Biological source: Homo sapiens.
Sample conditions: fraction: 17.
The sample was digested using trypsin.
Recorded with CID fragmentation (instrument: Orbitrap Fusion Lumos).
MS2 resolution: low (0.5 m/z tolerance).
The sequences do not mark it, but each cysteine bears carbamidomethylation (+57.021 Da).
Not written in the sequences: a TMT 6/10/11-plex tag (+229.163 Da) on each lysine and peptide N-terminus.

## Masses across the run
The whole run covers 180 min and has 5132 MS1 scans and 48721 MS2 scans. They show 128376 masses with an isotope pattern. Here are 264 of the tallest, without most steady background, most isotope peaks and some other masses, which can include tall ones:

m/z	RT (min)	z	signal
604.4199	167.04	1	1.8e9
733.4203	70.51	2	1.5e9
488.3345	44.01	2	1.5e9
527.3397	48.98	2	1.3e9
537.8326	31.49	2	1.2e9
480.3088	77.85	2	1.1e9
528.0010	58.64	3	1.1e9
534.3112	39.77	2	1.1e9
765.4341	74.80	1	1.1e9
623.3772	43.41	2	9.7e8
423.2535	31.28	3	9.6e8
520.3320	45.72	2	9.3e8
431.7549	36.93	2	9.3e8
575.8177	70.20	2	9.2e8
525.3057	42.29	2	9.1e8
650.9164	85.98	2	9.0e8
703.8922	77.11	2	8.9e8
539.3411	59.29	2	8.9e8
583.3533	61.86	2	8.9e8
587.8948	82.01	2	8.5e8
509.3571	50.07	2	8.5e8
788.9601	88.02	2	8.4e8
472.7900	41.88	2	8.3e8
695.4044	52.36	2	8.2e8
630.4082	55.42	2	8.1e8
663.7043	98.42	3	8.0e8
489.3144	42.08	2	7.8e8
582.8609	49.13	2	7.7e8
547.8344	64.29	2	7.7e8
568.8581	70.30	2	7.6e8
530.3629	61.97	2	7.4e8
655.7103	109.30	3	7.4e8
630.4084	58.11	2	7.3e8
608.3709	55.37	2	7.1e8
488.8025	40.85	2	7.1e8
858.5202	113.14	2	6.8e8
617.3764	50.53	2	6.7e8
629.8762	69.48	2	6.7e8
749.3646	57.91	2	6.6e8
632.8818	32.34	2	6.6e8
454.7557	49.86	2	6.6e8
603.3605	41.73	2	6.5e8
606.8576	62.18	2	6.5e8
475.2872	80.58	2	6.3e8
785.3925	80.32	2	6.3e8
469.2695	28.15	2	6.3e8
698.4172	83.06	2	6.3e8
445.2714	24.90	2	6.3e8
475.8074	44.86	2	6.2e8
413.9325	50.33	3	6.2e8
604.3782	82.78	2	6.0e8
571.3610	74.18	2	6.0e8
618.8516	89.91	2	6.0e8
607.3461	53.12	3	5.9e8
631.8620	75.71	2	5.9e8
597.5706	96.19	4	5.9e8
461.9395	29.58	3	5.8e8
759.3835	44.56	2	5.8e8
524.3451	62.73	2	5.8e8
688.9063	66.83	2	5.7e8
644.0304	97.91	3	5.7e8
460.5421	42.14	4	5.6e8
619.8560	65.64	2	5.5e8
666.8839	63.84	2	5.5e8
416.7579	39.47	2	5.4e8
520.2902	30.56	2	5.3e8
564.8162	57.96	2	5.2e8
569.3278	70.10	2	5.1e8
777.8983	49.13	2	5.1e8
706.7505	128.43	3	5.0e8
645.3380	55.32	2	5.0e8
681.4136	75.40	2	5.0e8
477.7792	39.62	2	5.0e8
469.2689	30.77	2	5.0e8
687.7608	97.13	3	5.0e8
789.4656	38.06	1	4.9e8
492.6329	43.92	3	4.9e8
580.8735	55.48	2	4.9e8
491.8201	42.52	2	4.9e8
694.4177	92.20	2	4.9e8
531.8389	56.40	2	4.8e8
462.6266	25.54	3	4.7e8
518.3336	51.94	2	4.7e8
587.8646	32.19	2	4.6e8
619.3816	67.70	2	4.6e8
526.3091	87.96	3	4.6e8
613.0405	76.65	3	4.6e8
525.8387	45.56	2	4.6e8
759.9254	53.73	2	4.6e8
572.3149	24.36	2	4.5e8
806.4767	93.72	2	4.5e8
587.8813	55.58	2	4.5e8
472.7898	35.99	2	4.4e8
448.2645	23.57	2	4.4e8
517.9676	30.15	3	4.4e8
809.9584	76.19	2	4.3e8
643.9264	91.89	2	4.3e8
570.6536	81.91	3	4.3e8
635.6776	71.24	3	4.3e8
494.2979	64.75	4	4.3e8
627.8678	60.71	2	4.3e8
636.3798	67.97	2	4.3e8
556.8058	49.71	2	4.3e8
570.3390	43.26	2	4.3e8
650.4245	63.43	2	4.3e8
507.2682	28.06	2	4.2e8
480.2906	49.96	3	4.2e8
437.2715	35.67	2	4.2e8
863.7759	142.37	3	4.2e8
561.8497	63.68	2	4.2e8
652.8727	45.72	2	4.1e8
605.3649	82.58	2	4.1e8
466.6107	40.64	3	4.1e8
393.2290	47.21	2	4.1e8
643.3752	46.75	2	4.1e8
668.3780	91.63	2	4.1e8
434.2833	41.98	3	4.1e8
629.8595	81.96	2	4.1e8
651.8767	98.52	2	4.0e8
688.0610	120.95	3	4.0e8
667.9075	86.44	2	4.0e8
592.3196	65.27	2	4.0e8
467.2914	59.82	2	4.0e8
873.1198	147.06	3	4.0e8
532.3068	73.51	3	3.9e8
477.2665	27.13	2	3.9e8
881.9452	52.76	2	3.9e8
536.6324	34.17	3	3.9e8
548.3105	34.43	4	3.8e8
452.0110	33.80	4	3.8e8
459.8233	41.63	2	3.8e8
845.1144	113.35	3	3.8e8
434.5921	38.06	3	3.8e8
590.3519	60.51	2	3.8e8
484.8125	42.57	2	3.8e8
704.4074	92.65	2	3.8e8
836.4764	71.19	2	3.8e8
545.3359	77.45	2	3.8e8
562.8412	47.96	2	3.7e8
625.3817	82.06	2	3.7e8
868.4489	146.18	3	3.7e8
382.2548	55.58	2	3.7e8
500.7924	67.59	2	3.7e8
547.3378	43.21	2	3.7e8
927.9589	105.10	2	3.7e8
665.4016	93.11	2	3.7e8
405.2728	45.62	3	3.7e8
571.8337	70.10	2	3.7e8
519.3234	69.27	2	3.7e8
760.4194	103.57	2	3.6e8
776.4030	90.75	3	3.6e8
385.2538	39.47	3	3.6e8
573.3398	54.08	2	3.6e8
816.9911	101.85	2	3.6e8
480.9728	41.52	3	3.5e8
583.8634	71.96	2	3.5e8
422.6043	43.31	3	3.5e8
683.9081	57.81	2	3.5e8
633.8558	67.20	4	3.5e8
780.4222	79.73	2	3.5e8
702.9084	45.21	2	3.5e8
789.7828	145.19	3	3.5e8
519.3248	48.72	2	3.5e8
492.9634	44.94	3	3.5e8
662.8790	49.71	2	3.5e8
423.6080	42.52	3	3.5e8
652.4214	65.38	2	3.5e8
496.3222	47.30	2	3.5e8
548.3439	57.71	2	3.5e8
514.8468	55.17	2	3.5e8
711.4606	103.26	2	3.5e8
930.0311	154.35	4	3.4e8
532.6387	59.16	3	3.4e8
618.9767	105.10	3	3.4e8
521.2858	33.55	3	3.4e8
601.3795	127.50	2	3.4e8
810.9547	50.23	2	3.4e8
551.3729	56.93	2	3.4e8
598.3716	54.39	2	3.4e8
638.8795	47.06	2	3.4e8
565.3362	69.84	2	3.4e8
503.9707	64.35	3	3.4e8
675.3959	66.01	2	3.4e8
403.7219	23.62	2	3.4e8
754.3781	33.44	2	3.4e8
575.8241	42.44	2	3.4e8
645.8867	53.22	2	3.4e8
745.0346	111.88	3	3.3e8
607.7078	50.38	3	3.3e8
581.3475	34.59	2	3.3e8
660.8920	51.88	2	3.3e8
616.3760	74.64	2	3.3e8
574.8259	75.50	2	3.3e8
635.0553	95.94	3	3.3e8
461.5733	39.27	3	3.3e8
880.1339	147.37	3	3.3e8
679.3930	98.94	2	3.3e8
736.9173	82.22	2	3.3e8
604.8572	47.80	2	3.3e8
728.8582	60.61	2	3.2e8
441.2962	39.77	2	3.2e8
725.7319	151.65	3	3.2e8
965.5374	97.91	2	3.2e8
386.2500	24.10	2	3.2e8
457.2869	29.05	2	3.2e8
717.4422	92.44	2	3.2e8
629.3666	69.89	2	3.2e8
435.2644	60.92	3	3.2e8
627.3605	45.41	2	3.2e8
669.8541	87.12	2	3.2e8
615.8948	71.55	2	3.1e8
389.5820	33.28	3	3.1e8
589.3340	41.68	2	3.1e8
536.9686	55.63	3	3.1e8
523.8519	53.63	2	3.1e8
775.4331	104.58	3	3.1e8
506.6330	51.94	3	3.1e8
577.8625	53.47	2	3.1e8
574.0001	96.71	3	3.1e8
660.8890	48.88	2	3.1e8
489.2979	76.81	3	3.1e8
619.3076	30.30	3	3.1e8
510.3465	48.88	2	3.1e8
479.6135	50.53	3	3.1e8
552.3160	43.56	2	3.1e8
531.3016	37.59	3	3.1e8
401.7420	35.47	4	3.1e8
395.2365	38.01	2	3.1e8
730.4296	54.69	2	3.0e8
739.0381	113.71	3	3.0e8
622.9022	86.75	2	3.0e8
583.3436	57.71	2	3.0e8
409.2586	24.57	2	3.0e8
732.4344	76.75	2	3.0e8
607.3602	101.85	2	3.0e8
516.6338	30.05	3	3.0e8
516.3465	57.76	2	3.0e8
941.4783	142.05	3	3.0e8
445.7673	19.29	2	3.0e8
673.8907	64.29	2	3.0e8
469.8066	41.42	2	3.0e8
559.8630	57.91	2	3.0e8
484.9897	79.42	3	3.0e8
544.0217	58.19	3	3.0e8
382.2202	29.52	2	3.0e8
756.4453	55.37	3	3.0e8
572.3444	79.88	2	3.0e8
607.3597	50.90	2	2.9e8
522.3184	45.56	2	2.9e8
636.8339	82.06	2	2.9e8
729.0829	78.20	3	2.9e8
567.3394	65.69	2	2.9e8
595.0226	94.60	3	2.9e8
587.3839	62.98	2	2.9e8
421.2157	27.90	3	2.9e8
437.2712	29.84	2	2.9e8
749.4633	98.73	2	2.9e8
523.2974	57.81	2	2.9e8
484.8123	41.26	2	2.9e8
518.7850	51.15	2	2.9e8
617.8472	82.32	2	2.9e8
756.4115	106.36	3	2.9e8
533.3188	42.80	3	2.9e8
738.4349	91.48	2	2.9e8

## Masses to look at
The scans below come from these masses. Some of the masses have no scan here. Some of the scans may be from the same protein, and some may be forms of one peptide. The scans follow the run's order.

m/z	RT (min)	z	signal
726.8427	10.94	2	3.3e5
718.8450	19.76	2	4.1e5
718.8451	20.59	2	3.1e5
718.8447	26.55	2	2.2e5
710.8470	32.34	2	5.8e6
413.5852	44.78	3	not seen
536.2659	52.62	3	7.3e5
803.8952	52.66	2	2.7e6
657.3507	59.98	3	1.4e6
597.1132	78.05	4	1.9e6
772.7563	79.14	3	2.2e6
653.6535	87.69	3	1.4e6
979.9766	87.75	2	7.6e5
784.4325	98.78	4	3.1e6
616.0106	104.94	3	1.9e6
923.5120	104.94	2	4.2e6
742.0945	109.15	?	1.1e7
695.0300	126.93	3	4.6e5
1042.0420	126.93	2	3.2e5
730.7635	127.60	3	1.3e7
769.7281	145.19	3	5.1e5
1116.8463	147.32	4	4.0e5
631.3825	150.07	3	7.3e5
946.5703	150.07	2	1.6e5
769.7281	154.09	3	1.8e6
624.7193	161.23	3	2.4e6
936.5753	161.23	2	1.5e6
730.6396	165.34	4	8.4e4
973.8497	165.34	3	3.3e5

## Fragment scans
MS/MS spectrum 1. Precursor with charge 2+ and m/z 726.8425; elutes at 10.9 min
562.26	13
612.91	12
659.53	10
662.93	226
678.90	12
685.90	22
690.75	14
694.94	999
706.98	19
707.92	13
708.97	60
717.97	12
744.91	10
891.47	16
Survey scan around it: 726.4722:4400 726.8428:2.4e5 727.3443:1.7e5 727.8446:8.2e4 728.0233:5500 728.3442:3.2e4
Peptide candidates:
- M[Oxidation]GQPGSGSM[Oxidation]PSR	toss-up
Peak identities: no ion series assigned

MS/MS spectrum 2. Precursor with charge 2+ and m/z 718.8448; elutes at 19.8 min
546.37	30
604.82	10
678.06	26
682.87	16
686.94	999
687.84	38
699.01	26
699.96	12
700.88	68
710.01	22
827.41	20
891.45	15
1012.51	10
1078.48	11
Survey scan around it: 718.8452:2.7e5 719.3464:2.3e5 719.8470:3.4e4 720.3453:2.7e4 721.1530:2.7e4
Peptide candidates:
- MGQPGSGSM[Oxidation]PSR	very likely
Peak identities: {"b3": 546.37, "prec-H2O++": 710.01, "b9": 1078.48}

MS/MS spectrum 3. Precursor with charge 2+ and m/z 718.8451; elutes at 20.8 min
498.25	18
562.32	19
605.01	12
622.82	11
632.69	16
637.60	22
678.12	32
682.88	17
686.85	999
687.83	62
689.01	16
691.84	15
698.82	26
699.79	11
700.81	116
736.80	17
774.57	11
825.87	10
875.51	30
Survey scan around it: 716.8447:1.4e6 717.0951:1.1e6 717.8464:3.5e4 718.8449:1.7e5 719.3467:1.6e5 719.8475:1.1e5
Peptide candidates:
- M[Oxidation]GQPGSGSMPSR	toss-up
Peak identities: {"y9": 875.51}

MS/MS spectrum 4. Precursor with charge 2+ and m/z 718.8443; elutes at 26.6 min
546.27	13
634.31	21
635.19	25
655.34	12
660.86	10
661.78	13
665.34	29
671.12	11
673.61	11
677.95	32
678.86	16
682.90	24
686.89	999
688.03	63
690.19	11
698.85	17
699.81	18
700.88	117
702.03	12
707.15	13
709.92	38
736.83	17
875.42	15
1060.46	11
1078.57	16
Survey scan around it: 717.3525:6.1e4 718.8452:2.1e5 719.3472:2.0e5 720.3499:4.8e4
Peptide candidates:
- M[Oxidation]GQPGSGSMPSR	very likely
Peak identities: {"y6": 634.31, "prec-H2O++": 709.92}

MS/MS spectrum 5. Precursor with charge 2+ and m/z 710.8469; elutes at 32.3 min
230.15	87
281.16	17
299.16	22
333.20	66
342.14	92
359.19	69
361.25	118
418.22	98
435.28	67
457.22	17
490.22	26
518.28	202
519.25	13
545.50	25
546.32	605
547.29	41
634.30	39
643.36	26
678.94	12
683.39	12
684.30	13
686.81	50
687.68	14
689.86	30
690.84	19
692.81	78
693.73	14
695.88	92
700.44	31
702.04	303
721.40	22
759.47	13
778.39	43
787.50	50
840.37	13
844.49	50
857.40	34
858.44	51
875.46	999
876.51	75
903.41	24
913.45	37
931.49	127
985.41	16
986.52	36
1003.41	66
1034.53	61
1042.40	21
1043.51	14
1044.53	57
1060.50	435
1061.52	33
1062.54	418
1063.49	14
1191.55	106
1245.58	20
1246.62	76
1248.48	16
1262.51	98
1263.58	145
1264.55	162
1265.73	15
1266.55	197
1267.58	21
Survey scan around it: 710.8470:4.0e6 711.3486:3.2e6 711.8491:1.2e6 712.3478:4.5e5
Peptide candidates:
- MGQPGSGSMPSR	near certain
Peak identities: {"a1": 333.20, "y3-NH3": 342.14, "y3": 359.19, "b1": 361.25, "b2": 418.22, "y4": 490.22, "a3": 518.28, "b3": 546.32, "b3 13C": 547.29, "y6": 634.30, "b4": 643.36, "b5-NH3": 683.39, "b5": 700.44, "prec-H2O++": 702.04, "y7": 721.40, "y8": 778.39, "b6": 787.50, "b7": 844.49, "y9-H2O": 857.40, "y9-NH3": 858.44, "y9": 875.46, "y9 13C": 876.51, "a8": 903.41, "b8-H2O": 913.45, "b8": 931.49, "y10-NH3": 986.52, "y10": 1003.41, "a9": 1034.53, "b9-H2O": 1044.53, "y11": 1060.50, "y11 13C": 1061.52, "b9": 1062.54, "b9 13C": 1063.49, "b11": 1246.62}

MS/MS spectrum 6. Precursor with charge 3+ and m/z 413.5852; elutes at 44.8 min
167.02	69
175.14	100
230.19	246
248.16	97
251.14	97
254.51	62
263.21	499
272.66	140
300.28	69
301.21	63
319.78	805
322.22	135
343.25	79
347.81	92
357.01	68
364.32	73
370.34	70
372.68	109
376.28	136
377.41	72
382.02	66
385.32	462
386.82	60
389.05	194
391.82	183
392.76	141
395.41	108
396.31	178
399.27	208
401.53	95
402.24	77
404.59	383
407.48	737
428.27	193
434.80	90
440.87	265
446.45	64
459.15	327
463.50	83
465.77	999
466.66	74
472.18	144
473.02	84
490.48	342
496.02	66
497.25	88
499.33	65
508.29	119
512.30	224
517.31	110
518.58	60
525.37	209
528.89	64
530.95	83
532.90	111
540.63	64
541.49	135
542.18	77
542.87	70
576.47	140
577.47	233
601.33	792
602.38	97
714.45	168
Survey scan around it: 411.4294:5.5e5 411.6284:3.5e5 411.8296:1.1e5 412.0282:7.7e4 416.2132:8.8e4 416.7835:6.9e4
Peptide candidates:
- ELEIPPRR	very likely
Peak identities: {"y1": 175.14, "y4++": 263.21, "y5++": 319.78, "y3": 428.27, "y7++": 440.87, "y4-NH3": 508.29, "y4": 525.37, "b7++": 532.90, "b3": 601.33, "b3 13C": 602.38, "b4": 714.45}

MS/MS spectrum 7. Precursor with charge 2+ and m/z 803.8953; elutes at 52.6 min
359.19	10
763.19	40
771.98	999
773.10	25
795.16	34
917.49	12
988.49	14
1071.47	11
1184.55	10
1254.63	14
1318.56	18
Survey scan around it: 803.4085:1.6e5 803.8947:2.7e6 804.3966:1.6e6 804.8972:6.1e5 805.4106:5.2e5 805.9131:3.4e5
Peptide candidates:
- ELM[Oxidation]AWNQAENR	very likely
Peak identities: {"b1": 359.19, "prec-H2O++": 795.16, "y8": 988.49, "b9": 1318.56}

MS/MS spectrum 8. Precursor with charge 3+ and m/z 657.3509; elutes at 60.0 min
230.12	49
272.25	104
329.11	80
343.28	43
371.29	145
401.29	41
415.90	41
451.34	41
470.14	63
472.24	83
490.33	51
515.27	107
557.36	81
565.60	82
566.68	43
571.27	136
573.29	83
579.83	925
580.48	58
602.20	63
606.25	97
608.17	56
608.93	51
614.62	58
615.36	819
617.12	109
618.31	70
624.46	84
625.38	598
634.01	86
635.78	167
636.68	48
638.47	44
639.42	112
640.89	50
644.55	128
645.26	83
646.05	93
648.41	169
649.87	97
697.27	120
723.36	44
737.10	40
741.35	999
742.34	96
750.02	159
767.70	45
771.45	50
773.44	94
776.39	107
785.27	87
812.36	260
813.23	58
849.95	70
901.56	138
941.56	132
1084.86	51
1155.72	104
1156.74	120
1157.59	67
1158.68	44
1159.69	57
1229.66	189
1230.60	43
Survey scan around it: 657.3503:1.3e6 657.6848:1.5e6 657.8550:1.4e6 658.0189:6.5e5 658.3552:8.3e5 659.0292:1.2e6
Peptide candidates:
- LTLSEQQEAPATAEPR	near certain
Peak identities: {"y2": 272.25, "b1": 343.28, "y7++": 371.29, "y3": 401.29, "y4": 472.24, "b3": 557.36, "y5": 573.29, "b8++": 579.83, "b9++": 615.36, "b4 or y6": 644.55, "y7-H2O": 723.36, "y7": 741.35, "y7 13C": 742.34, "b12++": 750.02, "b5": 773.44, "b13-H2O++": 776.39, "b13++": 785.27, "y8": 812.36, "y8 13C": 813.23, "b14++": 849.95, "b6": 901.56, "y9": 941.56, "b9": 1229.66, "b9 13C": 1230.60}

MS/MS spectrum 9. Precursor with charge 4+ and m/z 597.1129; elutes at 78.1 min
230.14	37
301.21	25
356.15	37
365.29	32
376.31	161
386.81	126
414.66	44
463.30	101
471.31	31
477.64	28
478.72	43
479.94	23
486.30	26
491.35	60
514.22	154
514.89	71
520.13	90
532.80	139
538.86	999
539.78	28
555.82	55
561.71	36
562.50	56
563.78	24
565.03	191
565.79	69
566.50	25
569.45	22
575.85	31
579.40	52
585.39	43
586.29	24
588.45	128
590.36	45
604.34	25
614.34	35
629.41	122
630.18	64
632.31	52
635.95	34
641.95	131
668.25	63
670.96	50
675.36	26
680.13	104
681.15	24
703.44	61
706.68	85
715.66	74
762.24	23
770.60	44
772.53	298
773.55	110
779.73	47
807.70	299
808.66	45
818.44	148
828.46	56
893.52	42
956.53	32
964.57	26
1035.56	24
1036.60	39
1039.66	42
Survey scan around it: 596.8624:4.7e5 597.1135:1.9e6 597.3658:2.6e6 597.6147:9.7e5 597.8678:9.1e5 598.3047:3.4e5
Peptide candidates:
- N[Deamidated]SLSPVQATQKPLVSK	very likely
Peak identities: {"y1": 376.31, "y5++": 386.81, "y2": 463.30, "b8++ or y10-H2O+++": 514.22, "y10+++": 520.13, "b11+++": 538.86, "y3": 562.50, "b9++": 565.03, "b4": 632.31, "y8++": 680.13, "y9-H2O++": 706.68, "y9++": 715.66, "y5": 772.53, "y5 13C": 773.55, "y10++": 779.73, "b11++": 807.70, "b6": 828.46, "b7": 956.53}

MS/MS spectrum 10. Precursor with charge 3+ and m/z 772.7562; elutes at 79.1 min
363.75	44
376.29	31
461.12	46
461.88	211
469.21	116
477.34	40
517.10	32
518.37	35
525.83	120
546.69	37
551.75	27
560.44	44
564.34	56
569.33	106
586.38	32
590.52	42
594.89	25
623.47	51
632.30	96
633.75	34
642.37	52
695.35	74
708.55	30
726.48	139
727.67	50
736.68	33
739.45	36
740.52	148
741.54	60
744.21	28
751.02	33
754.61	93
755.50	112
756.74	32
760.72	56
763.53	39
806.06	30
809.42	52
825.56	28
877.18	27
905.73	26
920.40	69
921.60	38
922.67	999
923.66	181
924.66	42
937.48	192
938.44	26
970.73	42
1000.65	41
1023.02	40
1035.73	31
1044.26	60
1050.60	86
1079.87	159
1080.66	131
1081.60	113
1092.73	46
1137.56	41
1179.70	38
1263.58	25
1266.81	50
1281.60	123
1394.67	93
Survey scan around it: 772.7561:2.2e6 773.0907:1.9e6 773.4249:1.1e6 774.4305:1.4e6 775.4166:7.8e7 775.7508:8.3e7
Peptide candidates:
- SCSMNQLSSGIPVPKPR	near certain
Peak identities: {"y4++": 363.75, "y6++": 461.88, "b6++": 469.21, "b2": 477.34, "y7++": 518.37, "b7++": 525.83, "b3": 564.34, "b8++": 569.33, "y9++": 590.52, "b10-H2O++": 632.30, "b4": 695.35, "y4-H2O": 708.55, "y4": 726.48, "y4 13C": 727.67, "y12++": 754.61, "b5": 809.42, "y5": 825.56, "y14++": 877.18, "y6": 922.67, "y6 13C": 923.66, "b6": 937.48, "b6 13C": 938.44, "y16++": 1000.65, "b15++": 1023.02, "y7": 1035.73, "b7": 1050.60, "y8": 1092.73, "b8": 1137.56, "y9": 1179.70, "b10-H2O": 1263.58, "y10": 1266.81, "b10": 1281.60, "b11": 1394.67}

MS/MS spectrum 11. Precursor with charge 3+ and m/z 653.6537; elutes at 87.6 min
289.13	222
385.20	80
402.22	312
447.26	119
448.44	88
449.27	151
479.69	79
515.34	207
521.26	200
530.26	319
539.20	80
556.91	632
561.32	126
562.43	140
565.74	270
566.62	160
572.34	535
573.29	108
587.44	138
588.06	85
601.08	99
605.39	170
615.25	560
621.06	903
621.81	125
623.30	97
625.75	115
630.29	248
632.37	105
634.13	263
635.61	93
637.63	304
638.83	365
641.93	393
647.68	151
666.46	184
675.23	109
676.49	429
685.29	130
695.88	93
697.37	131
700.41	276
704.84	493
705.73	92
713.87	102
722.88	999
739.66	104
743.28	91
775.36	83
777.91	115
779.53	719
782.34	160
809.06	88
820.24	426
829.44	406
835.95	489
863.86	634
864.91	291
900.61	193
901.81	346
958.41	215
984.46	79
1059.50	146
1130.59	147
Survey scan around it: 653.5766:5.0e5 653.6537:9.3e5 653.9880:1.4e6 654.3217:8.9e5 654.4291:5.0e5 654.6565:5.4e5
Peptide candidates:
- FCEYETAEQGLLNR	near certain
Peak identities: {"y2": 289.13, "y3-NH3": 385.20, "y3": 402.22, "b5++": 479.69, "y4": 515.34, "b7-H2O++ or y10-H2O++": 556.91, "y10++ or b7++": 565.74, "y5": 572.34, "y5 13C": 573.29, "b8++": 630.29, "b9-H2O++": 685.29, "y6": 700.41, "b10-H2O++": 713.87, "b10++": 722.88, "b11++": 779.53, "y7": 829.44, "b12++": 835.95, "y8": 900.61, "b5": 958.41, "y9-NH3": 984.46, "b6": 1059.50, "y10 or b7": 1130.59}

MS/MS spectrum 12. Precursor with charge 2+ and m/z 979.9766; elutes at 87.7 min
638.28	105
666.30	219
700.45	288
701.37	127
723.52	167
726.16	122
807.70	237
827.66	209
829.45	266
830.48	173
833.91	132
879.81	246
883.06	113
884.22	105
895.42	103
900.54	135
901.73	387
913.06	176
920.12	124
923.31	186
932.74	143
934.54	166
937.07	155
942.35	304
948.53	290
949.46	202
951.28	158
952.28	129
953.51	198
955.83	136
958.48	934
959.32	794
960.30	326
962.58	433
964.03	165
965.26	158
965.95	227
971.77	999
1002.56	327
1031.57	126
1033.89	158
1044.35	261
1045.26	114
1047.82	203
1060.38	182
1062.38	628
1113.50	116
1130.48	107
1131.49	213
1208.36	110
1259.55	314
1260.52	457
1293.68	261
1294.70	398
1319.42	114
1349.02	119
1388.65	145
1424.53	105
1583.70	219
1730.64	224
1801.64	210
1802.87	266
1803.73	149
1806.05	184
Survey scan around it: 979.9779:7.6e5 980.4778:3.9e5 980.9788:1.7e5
Same neutral mass as scan 11, at another charge and at about the same time. Recurring here: that scan's b5, y6 and y8.
Peptide candidates:
- FCEYETAEQGLLNR	very likely
Peak identities: {"a3": 638.28, "b3": 666.30, "y6": 700.45, "y6 13C": 701.37, "b4 or y7": 829.45, "y8": 900.54, "b5": 958.48, "a6": 1031.57, "b7 or y10": 1130.48, "b8": 1259.55, "y11": 1293.68}

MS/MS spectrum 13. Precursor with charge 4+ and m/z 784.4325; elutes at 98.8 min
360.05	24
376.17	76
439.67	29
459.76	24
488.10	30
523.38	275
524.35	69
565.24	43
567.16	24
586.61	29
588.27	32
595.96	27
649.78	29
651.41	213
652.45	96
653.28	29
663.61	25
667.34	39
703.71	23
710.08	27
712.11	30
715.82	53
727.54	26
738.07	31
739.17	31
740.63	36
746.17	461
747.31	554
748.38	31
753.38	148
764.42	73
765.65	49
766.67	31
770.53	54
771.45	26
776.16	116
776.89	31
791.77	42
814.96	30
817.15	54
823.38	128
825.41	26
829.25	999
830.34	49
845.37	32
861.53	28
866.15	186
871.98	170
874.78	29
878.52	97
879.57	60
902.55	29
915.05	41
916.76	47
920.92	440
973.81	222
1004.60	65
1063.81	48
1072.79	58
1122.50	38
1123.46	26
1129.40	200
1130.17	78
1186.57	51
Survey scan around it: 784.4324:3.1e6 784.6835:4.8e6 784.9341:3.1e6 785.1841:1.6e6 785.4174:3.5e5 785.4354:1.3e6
Peptide candidates:
- GTMSLQAGASKPDENPTINLQFK	very likely
Peak identities: {"y1": 376.17, "y2": 523.38, "y2 13C": 524.35, "b4-H2O": 588.27, "y3": 651.41, "y3 13C": 652.45, "b11++": 746.17, "y4": 764.42, "y12++": 823.38, "y5-NH3": 861.53, "y5": 878.52, "y5 13C": 879.57, "b15++": 973.81, "b18++": 1129.40}

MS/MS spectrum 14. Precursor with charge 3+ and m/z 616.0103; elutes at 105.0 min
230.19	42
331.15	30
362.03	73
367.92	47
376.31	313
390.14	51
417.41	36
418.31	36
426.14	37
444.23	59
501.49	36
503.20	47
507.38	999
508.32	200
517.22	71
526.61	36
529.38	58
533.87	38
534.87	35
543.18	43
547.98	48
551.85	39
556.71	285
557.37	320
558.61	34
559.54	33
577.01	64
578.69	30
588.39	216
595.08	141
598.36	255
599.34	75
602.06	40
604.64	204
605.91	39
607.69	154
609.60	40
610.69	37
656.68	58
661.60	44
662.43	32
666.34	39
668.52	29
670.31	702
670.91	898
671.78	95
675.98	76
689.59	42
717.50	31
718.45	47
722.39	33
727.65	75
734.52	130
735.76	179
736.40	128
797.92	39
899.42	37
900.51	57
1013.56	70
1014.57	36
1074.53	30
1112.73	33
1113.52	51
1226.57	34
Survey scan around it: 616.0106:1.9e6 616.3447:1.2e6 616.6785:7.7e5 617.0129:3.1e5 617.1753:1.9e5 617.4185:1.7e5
Peptide candidates:
- YYQTDLVNIMK	near certain
Peak identities: {"y1": 376.31, "y5++": 417.41, "y2": 507.38, "y2 13C": 508.32, "b7++": 556.71, "b9++": 670.31, "y4-NH3": 717.50, "y4": 734.52, "b10++": 735.76, "b5": 900.51, "b6": 1013.56, "b6 13C": 1014.57, "b7": 1112.73}

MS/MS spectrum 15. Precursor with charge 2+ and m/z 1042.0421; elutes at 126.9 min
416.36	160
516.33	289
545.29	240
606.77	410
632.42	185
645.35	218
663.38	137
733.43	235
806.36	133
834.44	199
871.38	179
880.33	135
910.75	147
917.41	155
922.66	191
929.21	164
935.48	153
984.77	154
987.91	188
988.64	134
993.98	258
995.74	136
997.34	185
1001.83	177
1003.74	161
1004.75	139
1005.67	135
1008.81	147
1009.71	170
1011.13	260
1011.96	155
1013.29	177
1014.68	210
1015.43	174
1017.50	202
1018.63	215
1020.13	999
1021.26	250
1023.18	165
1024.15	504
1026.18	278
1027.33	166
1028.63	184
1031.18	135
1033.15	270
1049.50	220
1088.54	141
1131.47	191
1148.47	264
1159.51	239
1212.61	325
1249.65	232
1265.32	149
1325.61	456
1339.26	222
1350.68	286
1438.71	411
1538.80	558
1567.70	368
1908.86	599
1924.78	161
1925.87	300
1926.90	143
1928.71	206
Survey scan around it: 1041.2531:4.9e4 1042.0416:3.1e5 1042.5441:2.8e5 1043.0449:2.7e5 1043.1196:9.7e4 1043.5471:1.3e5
Peptide candidates:
- GEESTTTNYLIELIDR	near certain
Peak identities: {"b2": 416.36, "y4": 516.33, "b3": 545.29, "b4": 632.42, "y5": 645.35, "b5": 733.43, "a6": 806.36, "b6 or y14++": 834.44, "y7": 871.38, "b7-H2O": 917.41, "b7": 935.48, "y8-NH3": 1017.50, "prec-H2O++": 1033.15, "b8": 1049.50, "y9": 1148.47, "b9": 1212.61, "y10": 1249.65, "b10": 1325.61, "y11": 1350.68, "b11": 1438.71, "y13": 1538.80, "b12": 1567.70, "b15": 1908.86}

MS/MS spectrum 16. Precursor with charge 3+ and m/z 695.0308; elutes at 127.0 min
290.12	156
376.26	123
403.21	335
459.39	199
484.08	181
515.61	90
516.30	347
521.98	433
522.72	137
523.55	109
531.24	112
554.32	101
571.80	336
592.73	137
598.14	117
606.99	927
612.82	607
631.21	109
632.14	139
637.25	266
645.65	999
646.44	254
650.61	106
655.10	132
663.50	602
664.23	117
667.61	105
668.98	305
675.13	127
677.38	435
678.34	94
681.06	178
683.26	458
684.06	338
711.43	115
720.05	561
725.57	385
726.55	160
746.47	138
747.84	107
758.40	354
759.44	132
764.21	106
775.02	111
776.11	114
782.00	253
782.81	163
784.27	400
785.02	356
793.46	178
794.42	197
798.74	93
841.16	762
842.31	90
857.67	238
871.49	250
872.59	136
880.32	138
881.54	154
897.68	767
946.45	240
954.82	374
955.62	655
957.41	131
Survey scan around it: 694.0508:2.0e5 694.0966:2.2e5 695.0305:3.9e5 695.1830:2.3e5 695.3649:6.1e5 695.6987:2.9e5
Peptide candidates:
- GEESTTTNYLIELIDR	very likely
Peak identities: {"y2": 290.12, "y3": 403.21, "y4": 516.30, "b9++": 606.99, "b10++": 663.50, "b11++": 720.05, "y6": 758.40, "y6 13C": 759.44, "b12++": 784.27, "b13++": 841.16, "y7": 871.49, "y7 13C": 872.59, "b14++": 897.68, "b15++": 954.82}

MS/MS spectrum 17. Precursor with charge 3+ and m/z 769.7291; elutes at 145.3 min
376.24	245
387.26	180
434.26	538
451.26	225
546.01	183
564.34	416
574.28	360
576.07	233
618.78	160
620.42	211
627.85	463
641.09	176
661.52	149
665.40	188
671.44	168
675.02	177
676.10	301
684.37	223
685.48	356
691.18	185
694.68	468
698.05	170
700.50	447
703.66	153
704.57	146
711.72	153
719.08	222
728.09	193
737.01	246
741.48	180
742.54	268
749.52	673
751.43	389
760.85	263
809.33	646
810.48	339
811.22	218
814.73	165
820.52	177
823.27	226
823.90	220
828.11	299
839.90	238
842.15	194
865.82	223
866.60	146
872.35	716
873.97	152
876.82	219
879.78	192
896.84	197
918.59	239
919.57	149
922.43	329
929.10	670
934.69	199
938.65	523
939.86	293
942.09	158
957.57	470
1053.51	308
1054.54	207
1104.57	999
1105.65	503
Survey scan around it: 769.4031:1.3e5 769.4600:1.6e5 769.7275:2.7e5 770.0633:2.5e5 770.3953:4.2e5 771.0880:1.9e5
Peptide candidates:
- VNMPPAVDPAEFFVLM[Oxidation]ER	near certain
Peak identities: {"y3": 451.26, "y4": 564.34, "b3": 574.28, "b9++": 576.07, "y10++": 627.85, "b4": 671.44, "b11++": 676.10, "y11++": 685.48, "b12++": 749.52, "b5-NH3": 751.43, "y6": 810.48, "b13++": 823.27, "b14++": 872.35, "b15++": 929.10, "b7": 938.65, "y7": 957.57, "b8": 1053.51, "b8 13C": 1054.54}

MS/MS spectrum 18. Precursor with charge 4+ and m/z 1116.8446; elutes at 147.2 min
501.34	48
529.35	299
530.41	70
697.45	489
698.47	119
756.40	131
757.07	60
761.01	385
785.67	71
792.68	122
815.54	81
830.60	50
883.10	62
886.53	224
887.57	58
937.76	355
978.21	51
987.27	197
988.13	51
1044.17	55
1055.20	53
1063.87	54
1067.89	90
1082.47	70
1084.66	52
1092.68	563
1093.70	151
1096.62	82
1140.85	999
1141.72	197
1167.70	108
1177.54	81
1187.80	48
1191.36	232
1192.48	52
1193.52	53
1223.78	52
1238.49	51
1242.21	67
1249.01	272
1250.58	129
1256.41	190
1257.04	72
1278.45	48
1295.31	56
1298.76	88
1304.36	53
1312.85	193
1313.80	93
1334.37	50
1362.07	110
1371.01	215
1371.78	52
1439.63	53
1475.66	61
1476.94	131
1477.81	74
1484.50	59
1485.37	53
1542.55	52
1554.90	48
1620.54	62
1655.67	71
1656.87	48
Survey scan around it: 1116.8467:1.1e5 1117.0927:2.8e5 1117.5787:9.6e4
Peptide candidates:
- VSIPPYPIAGGVDDLDEDTPPIVSQFPGTMAKPPGSLAR at M+1	very likely
Peak identities: {"a3": 501.34, "b3": 529.35, "b3 13C": 530.41, "y7": 697.45, "y7 13C": 698.47, "y13++": 756.40, "y20+++": 761.01, "b6": 886.53, "b6 13C": 887.57, "y16++": 937.76, "y17++": 987.27, "b8": 1096.62, "y20++": 1140.85, "b9": 1167.70, "y21++": 1191.36, "y22++": 1249.01, "y23-H2O++": 1304.36, "y24++": 1371.01, "b26++": 1476.94, "y27++": 1542.55, "y29++": 1620.54}

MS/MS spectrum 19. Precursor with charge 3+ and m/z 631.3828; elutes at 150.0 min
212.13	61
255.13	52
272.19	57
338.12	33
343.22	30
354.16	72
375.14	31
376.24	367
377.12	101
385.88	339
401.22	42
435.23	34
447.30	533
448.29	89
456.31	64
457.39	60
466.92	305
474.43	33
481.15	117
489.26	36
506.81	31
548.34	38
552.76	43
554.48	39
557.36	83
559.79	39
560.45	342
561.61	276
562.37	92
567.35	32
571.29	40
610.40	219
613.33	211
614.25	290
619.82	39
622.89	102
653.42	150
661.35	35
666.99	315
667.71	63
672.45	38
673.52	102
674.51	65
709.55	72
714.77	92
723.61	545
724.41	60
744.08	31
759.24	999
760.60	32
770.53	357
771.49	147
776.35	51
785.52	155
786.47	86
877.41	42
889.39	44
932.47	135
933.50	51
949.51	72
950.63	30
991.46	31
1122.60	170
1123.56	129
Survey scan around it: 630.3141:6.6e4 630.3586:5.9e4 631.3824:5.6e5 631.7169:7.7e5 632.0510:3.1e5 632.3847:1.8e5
Peptide candidates:
- ILTDIM[Oxidation]W[Trp->Kynurenin]PIIAK	very likely
Peak identities: {"b1": 343.22, "y1": 376.24, "y1 13C": 377.12, "y5++": 385.88, "y2": 447.30, "y2 13C": 448.29, "b2": 456.31, "b6++": 466.92, "y6++": 481.15, "b7-H2O++": 552.76, "y7++": 554.48, "b3": 557.36, "y3": 560.45, "b8++": 610.40, "b9++": 666.99, "b4": 672.45, "y4": 673.52, "b10++": 723.61, "b11++": 759.24, "y5": 770.53, "y5 13C": 771.49, "b5": 785.52, "b5 13C": 786.47, "b6": 932.47, "b6 13C": 933.50, "b7": 1122.60, "b7 13C": 1123.56}

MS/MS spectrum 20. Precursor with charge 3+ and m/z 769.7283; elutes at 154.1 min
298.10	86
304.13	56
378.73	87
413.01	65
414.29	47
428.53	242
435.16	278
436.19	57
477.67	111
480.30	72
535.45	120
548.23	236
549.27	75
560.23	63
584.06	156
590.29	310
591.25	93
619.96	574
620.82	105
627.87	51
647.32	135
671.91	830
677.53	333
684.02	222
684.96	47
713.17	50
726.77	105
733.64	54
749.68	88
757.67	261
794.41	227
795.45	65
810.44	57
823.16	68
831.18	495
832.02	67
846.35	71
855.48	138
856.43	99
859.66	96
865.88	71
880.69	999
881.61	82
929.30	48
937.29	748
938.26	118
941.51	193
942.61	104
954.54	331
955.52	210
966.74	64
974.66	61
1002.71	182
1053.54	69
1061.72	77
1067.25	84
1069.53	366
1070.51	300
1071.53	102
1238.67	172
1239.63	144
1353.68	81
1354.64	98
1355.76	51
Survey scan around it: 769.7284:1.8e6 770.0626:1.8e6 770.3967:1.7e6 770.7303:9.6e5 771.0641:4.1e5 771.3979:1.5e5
Peptide candidates:
- VNM[Oxidation]PPAVDPAEFFVLMER	near certain
Peak identities: {"y2": 304.13, "y3": 435.16, "y3 13C": 436.19, "y4": 548.23, "y4 13C": 549.27, "b9++": 584.06, "b3": 590.29, "b3 13C": 591.25, "y10++": 619.96, "y5": 647.32, "y11++": 677.53, "b11++": 684.02, "y12++": 726.77, "b12++": 757.67, "y6": 794.41, "y6 13C": 795.45, "b13++": 831.18, "b6": 855.48, "y15++": 859.66, "b14++": 880.69, "b15++": 937.29, "y7": 941.51, "y7 13C": 942.61, "b7": 954.54, "b7 13C": 955.52, "b16++": 1002.71, "y8-NH3": 1053.54, "b17++": 1067.25, "b8": 1069.53, "y8": 1070.51, "y8 13C": 1071.53, "y10": 1238.67, "y10 13C": 1239.63, "y11": 1353.68}

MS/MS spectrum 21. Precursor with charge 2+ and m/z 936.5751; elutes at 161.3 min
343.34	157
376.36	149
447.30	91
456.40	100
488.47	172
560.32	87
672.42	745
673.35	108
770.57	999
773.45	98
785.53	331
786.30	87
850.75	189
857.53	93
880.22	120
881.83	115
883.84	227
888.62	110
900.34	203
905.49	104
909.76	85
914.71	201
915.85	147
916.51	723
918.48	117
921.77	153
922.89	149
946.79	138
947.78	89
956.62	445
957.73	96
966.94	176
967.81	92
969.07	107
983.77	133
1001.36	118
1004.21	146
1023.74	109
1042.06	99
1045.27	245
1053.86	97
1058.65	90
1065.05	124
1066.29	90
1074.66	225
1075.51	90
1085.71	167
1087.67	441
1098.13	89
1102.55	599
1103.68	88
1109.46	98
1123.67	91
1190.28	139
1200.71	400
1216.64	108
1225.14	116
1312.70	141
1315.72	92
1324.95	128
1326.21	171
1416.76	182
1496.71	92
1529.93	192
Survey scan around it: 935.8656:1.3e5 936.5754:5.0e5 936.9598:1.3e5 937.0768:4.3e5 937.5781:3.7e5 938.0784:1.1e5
Relative to scan 19, this peptide measures about 19.99 Da lighter. Recurring here: scan 19's b1, b2, b4, b5, y1, y2, y3 and y5. Moved by the same mass: scan 19's b7 to 1102.55.
Peptide candidates:
- ILTDIMWPIIAK	near certain
Peak identities: {"b1": 343.34, "y1": 376.36, "y2": 447.30, "b2": 456.40, "y3": 560.32, "b4": 672.42, "y5": 770.57, "b5": 785.53, "b6": 916.51, "y6": 956.62, "y6 13C": 957.73, "a7": 1074.66, "y7": 1087.67, "b7": 1102.55, "b7 13C": 1103.68, "y8": 1200.71, "b9": 1312.70, "y9": 1315.72, "y10": 1416.76, "y11": 1529.93}

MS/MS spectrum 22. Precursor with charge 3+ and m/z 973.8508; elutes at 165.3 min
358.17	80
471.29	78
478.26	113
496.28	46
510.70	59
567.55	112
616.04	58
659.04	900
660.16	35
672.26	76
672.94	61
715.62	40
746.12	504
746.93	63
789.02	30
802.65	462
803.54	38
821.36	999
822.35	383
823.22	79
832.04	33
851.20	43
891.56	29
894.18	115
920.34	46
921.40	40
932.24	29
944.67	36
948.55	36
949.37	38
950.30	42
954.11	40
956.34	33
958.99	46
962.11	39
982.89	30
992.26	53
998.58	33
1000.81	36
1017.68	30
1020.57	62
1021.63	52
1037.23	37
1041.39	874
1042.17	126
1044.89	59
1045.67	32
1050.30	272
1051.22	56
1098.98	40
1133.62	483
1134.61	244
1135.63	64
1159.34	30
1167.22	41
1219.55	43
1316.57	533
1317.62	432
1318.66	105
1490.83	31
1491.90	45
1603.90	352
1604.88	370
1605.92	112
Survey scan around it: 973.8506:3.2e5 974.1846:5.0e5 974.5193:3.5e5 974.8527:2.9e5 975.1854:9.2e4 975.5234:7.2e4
Peptide candidates:
- FELCQLLPLFLPPTTVPPECYR	very likely
Peak identities: {"a2": 478.26, "b7++": 567.55, "y11++": 659.04, "y12++": 715.62, "b10++": 746.12, "y13++": 789.02, "b11++": 802.65, "y6": 821.36, "y6 13C": 822.35, "b12++": 851.20, "y15++": 894.18, "y7": 920.34, "b15++": 1000.81, "b6": 1020.57, "b16-H2O++": 1041.39, "b16++": 1050.30, "b7": 1133.62, "b7 13C": 1134.61, "y10": 1219.55, "y11": 1316.57, "y11 13C": 1317.62, "b10": 1490.83, "b11": 1603.90, "b11 13C": 1604.88}

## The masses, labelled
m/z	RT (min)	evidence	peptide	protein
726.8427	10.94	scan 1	M[Oxidation]GQPGSGSM[Oxidation]PSR (uncertain)	ATXN2, if the peptide is right
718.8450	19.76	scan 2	MGQPGSGSM[Oxidation]PSR	ATXN2
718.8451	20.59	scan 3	M[Oxidation]GQPGSGSMPSR (uncertain)	ATXN2, if the peptide is right
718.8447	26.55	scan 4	M[Oxidation]GQPGSGSMPSR	ATXN2
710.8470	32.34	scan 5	MGQPGSGSMPSR	ATXN2
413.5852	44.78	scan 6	ELEIPPRR	LAD1
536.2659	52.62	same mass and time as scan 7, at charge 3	ELM[Oxidation]AWNQAENR	MRPS26
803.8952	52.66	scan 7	ELM[Oxidation]AWNQAENR	MRPS26
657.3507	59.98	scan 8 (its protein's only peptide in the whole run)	LTLSEQQEAPATAEPR	SYDE1 (rests on one peptide)
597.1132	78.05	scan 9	N[Deamidated]SLSPVQATQKPLVSK	LAD1
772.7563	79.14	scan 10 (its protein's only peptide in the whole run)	SCSMNQLSSGIPVPKPR	STIM2 (rests on one peptide)
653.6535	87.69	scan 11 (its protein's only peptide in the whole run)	FCEYETAEQGLLNR	ZFY (or a close relative) (rests on one peptide)
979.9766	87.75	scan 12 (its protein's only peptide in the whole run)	FCEYETAEQGLLNR	ZFY (or a close relative) (rests on one peptide)
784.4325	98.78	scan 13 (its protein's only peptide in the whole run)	GTMSLQAGASKPDENPTINLQFK	AP3M2 (rests on one peptide)
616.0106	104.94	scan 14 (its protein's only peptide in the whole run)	YYQTDLVNIMK	FCHSD2 (rests on one peptide)
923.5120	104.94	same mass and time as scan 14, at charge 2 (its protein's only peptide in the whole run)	YYQTDLVNIMK	FCHSD2 (rests on one peptide)
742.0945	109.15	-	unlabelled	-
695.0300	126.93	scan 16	GEESTTTNYLIELIDR	ADAM17
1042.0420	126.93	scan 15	GEESTTTNYLIELIDR	ADAM17
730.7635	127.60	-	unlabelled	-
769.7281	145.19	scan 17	VNMPPAVDPAEFFVLM[Oxidation]ER	MRPS26
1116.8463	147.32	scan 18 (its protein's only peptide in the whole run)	VSIPPYPIAGGVDDLDEDTPPIVSQFPGTMAKPPGSLAR at M+1	STIM2 (rests on one peptide)
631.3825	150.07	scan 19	ILTDIM[Oxidation]W[Trp->Kynurenin]PIIAK	COASY
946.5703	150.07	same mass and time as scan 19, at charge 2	ILTDIM[Oxidation]W[Trp->Kynurenin]PIIAK	COASY
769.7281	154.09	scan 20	VNM[Oxidation]PPAVDPAEFFVLMER	MRPS26
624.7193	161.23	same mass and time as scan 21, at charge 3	ILTDIMWPIIAK	COASY
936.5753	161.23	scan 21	ILTDIMWPIIAK	COASY
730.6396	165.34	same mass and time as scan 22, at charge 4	FELCQLLPLFLPPTTVPPECYR	NCDN
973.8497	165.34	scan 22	FELCQLLPLFLPPTTVPPECYR	NCDN

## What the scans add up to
- Scans 6 and 9: 2 peptides of Ladinin-1 (LAD1, O00515). These scans cover residues 120-135 and 137-144 of its 517 residues.
- Scans 7, 17 and 20: 2 peptides of Small ribosomal subunit protein mS26 (MRPS26, Q9BYN8). These scans cover residues 42-59 and 104-114 of its 205 residues.
- Scans 10 and 18: 2 peptides of Stromal interaction molecule 2 (STIM2, Q9P246). These scans cover residues 470-508 and 678-694 of its 746 residues.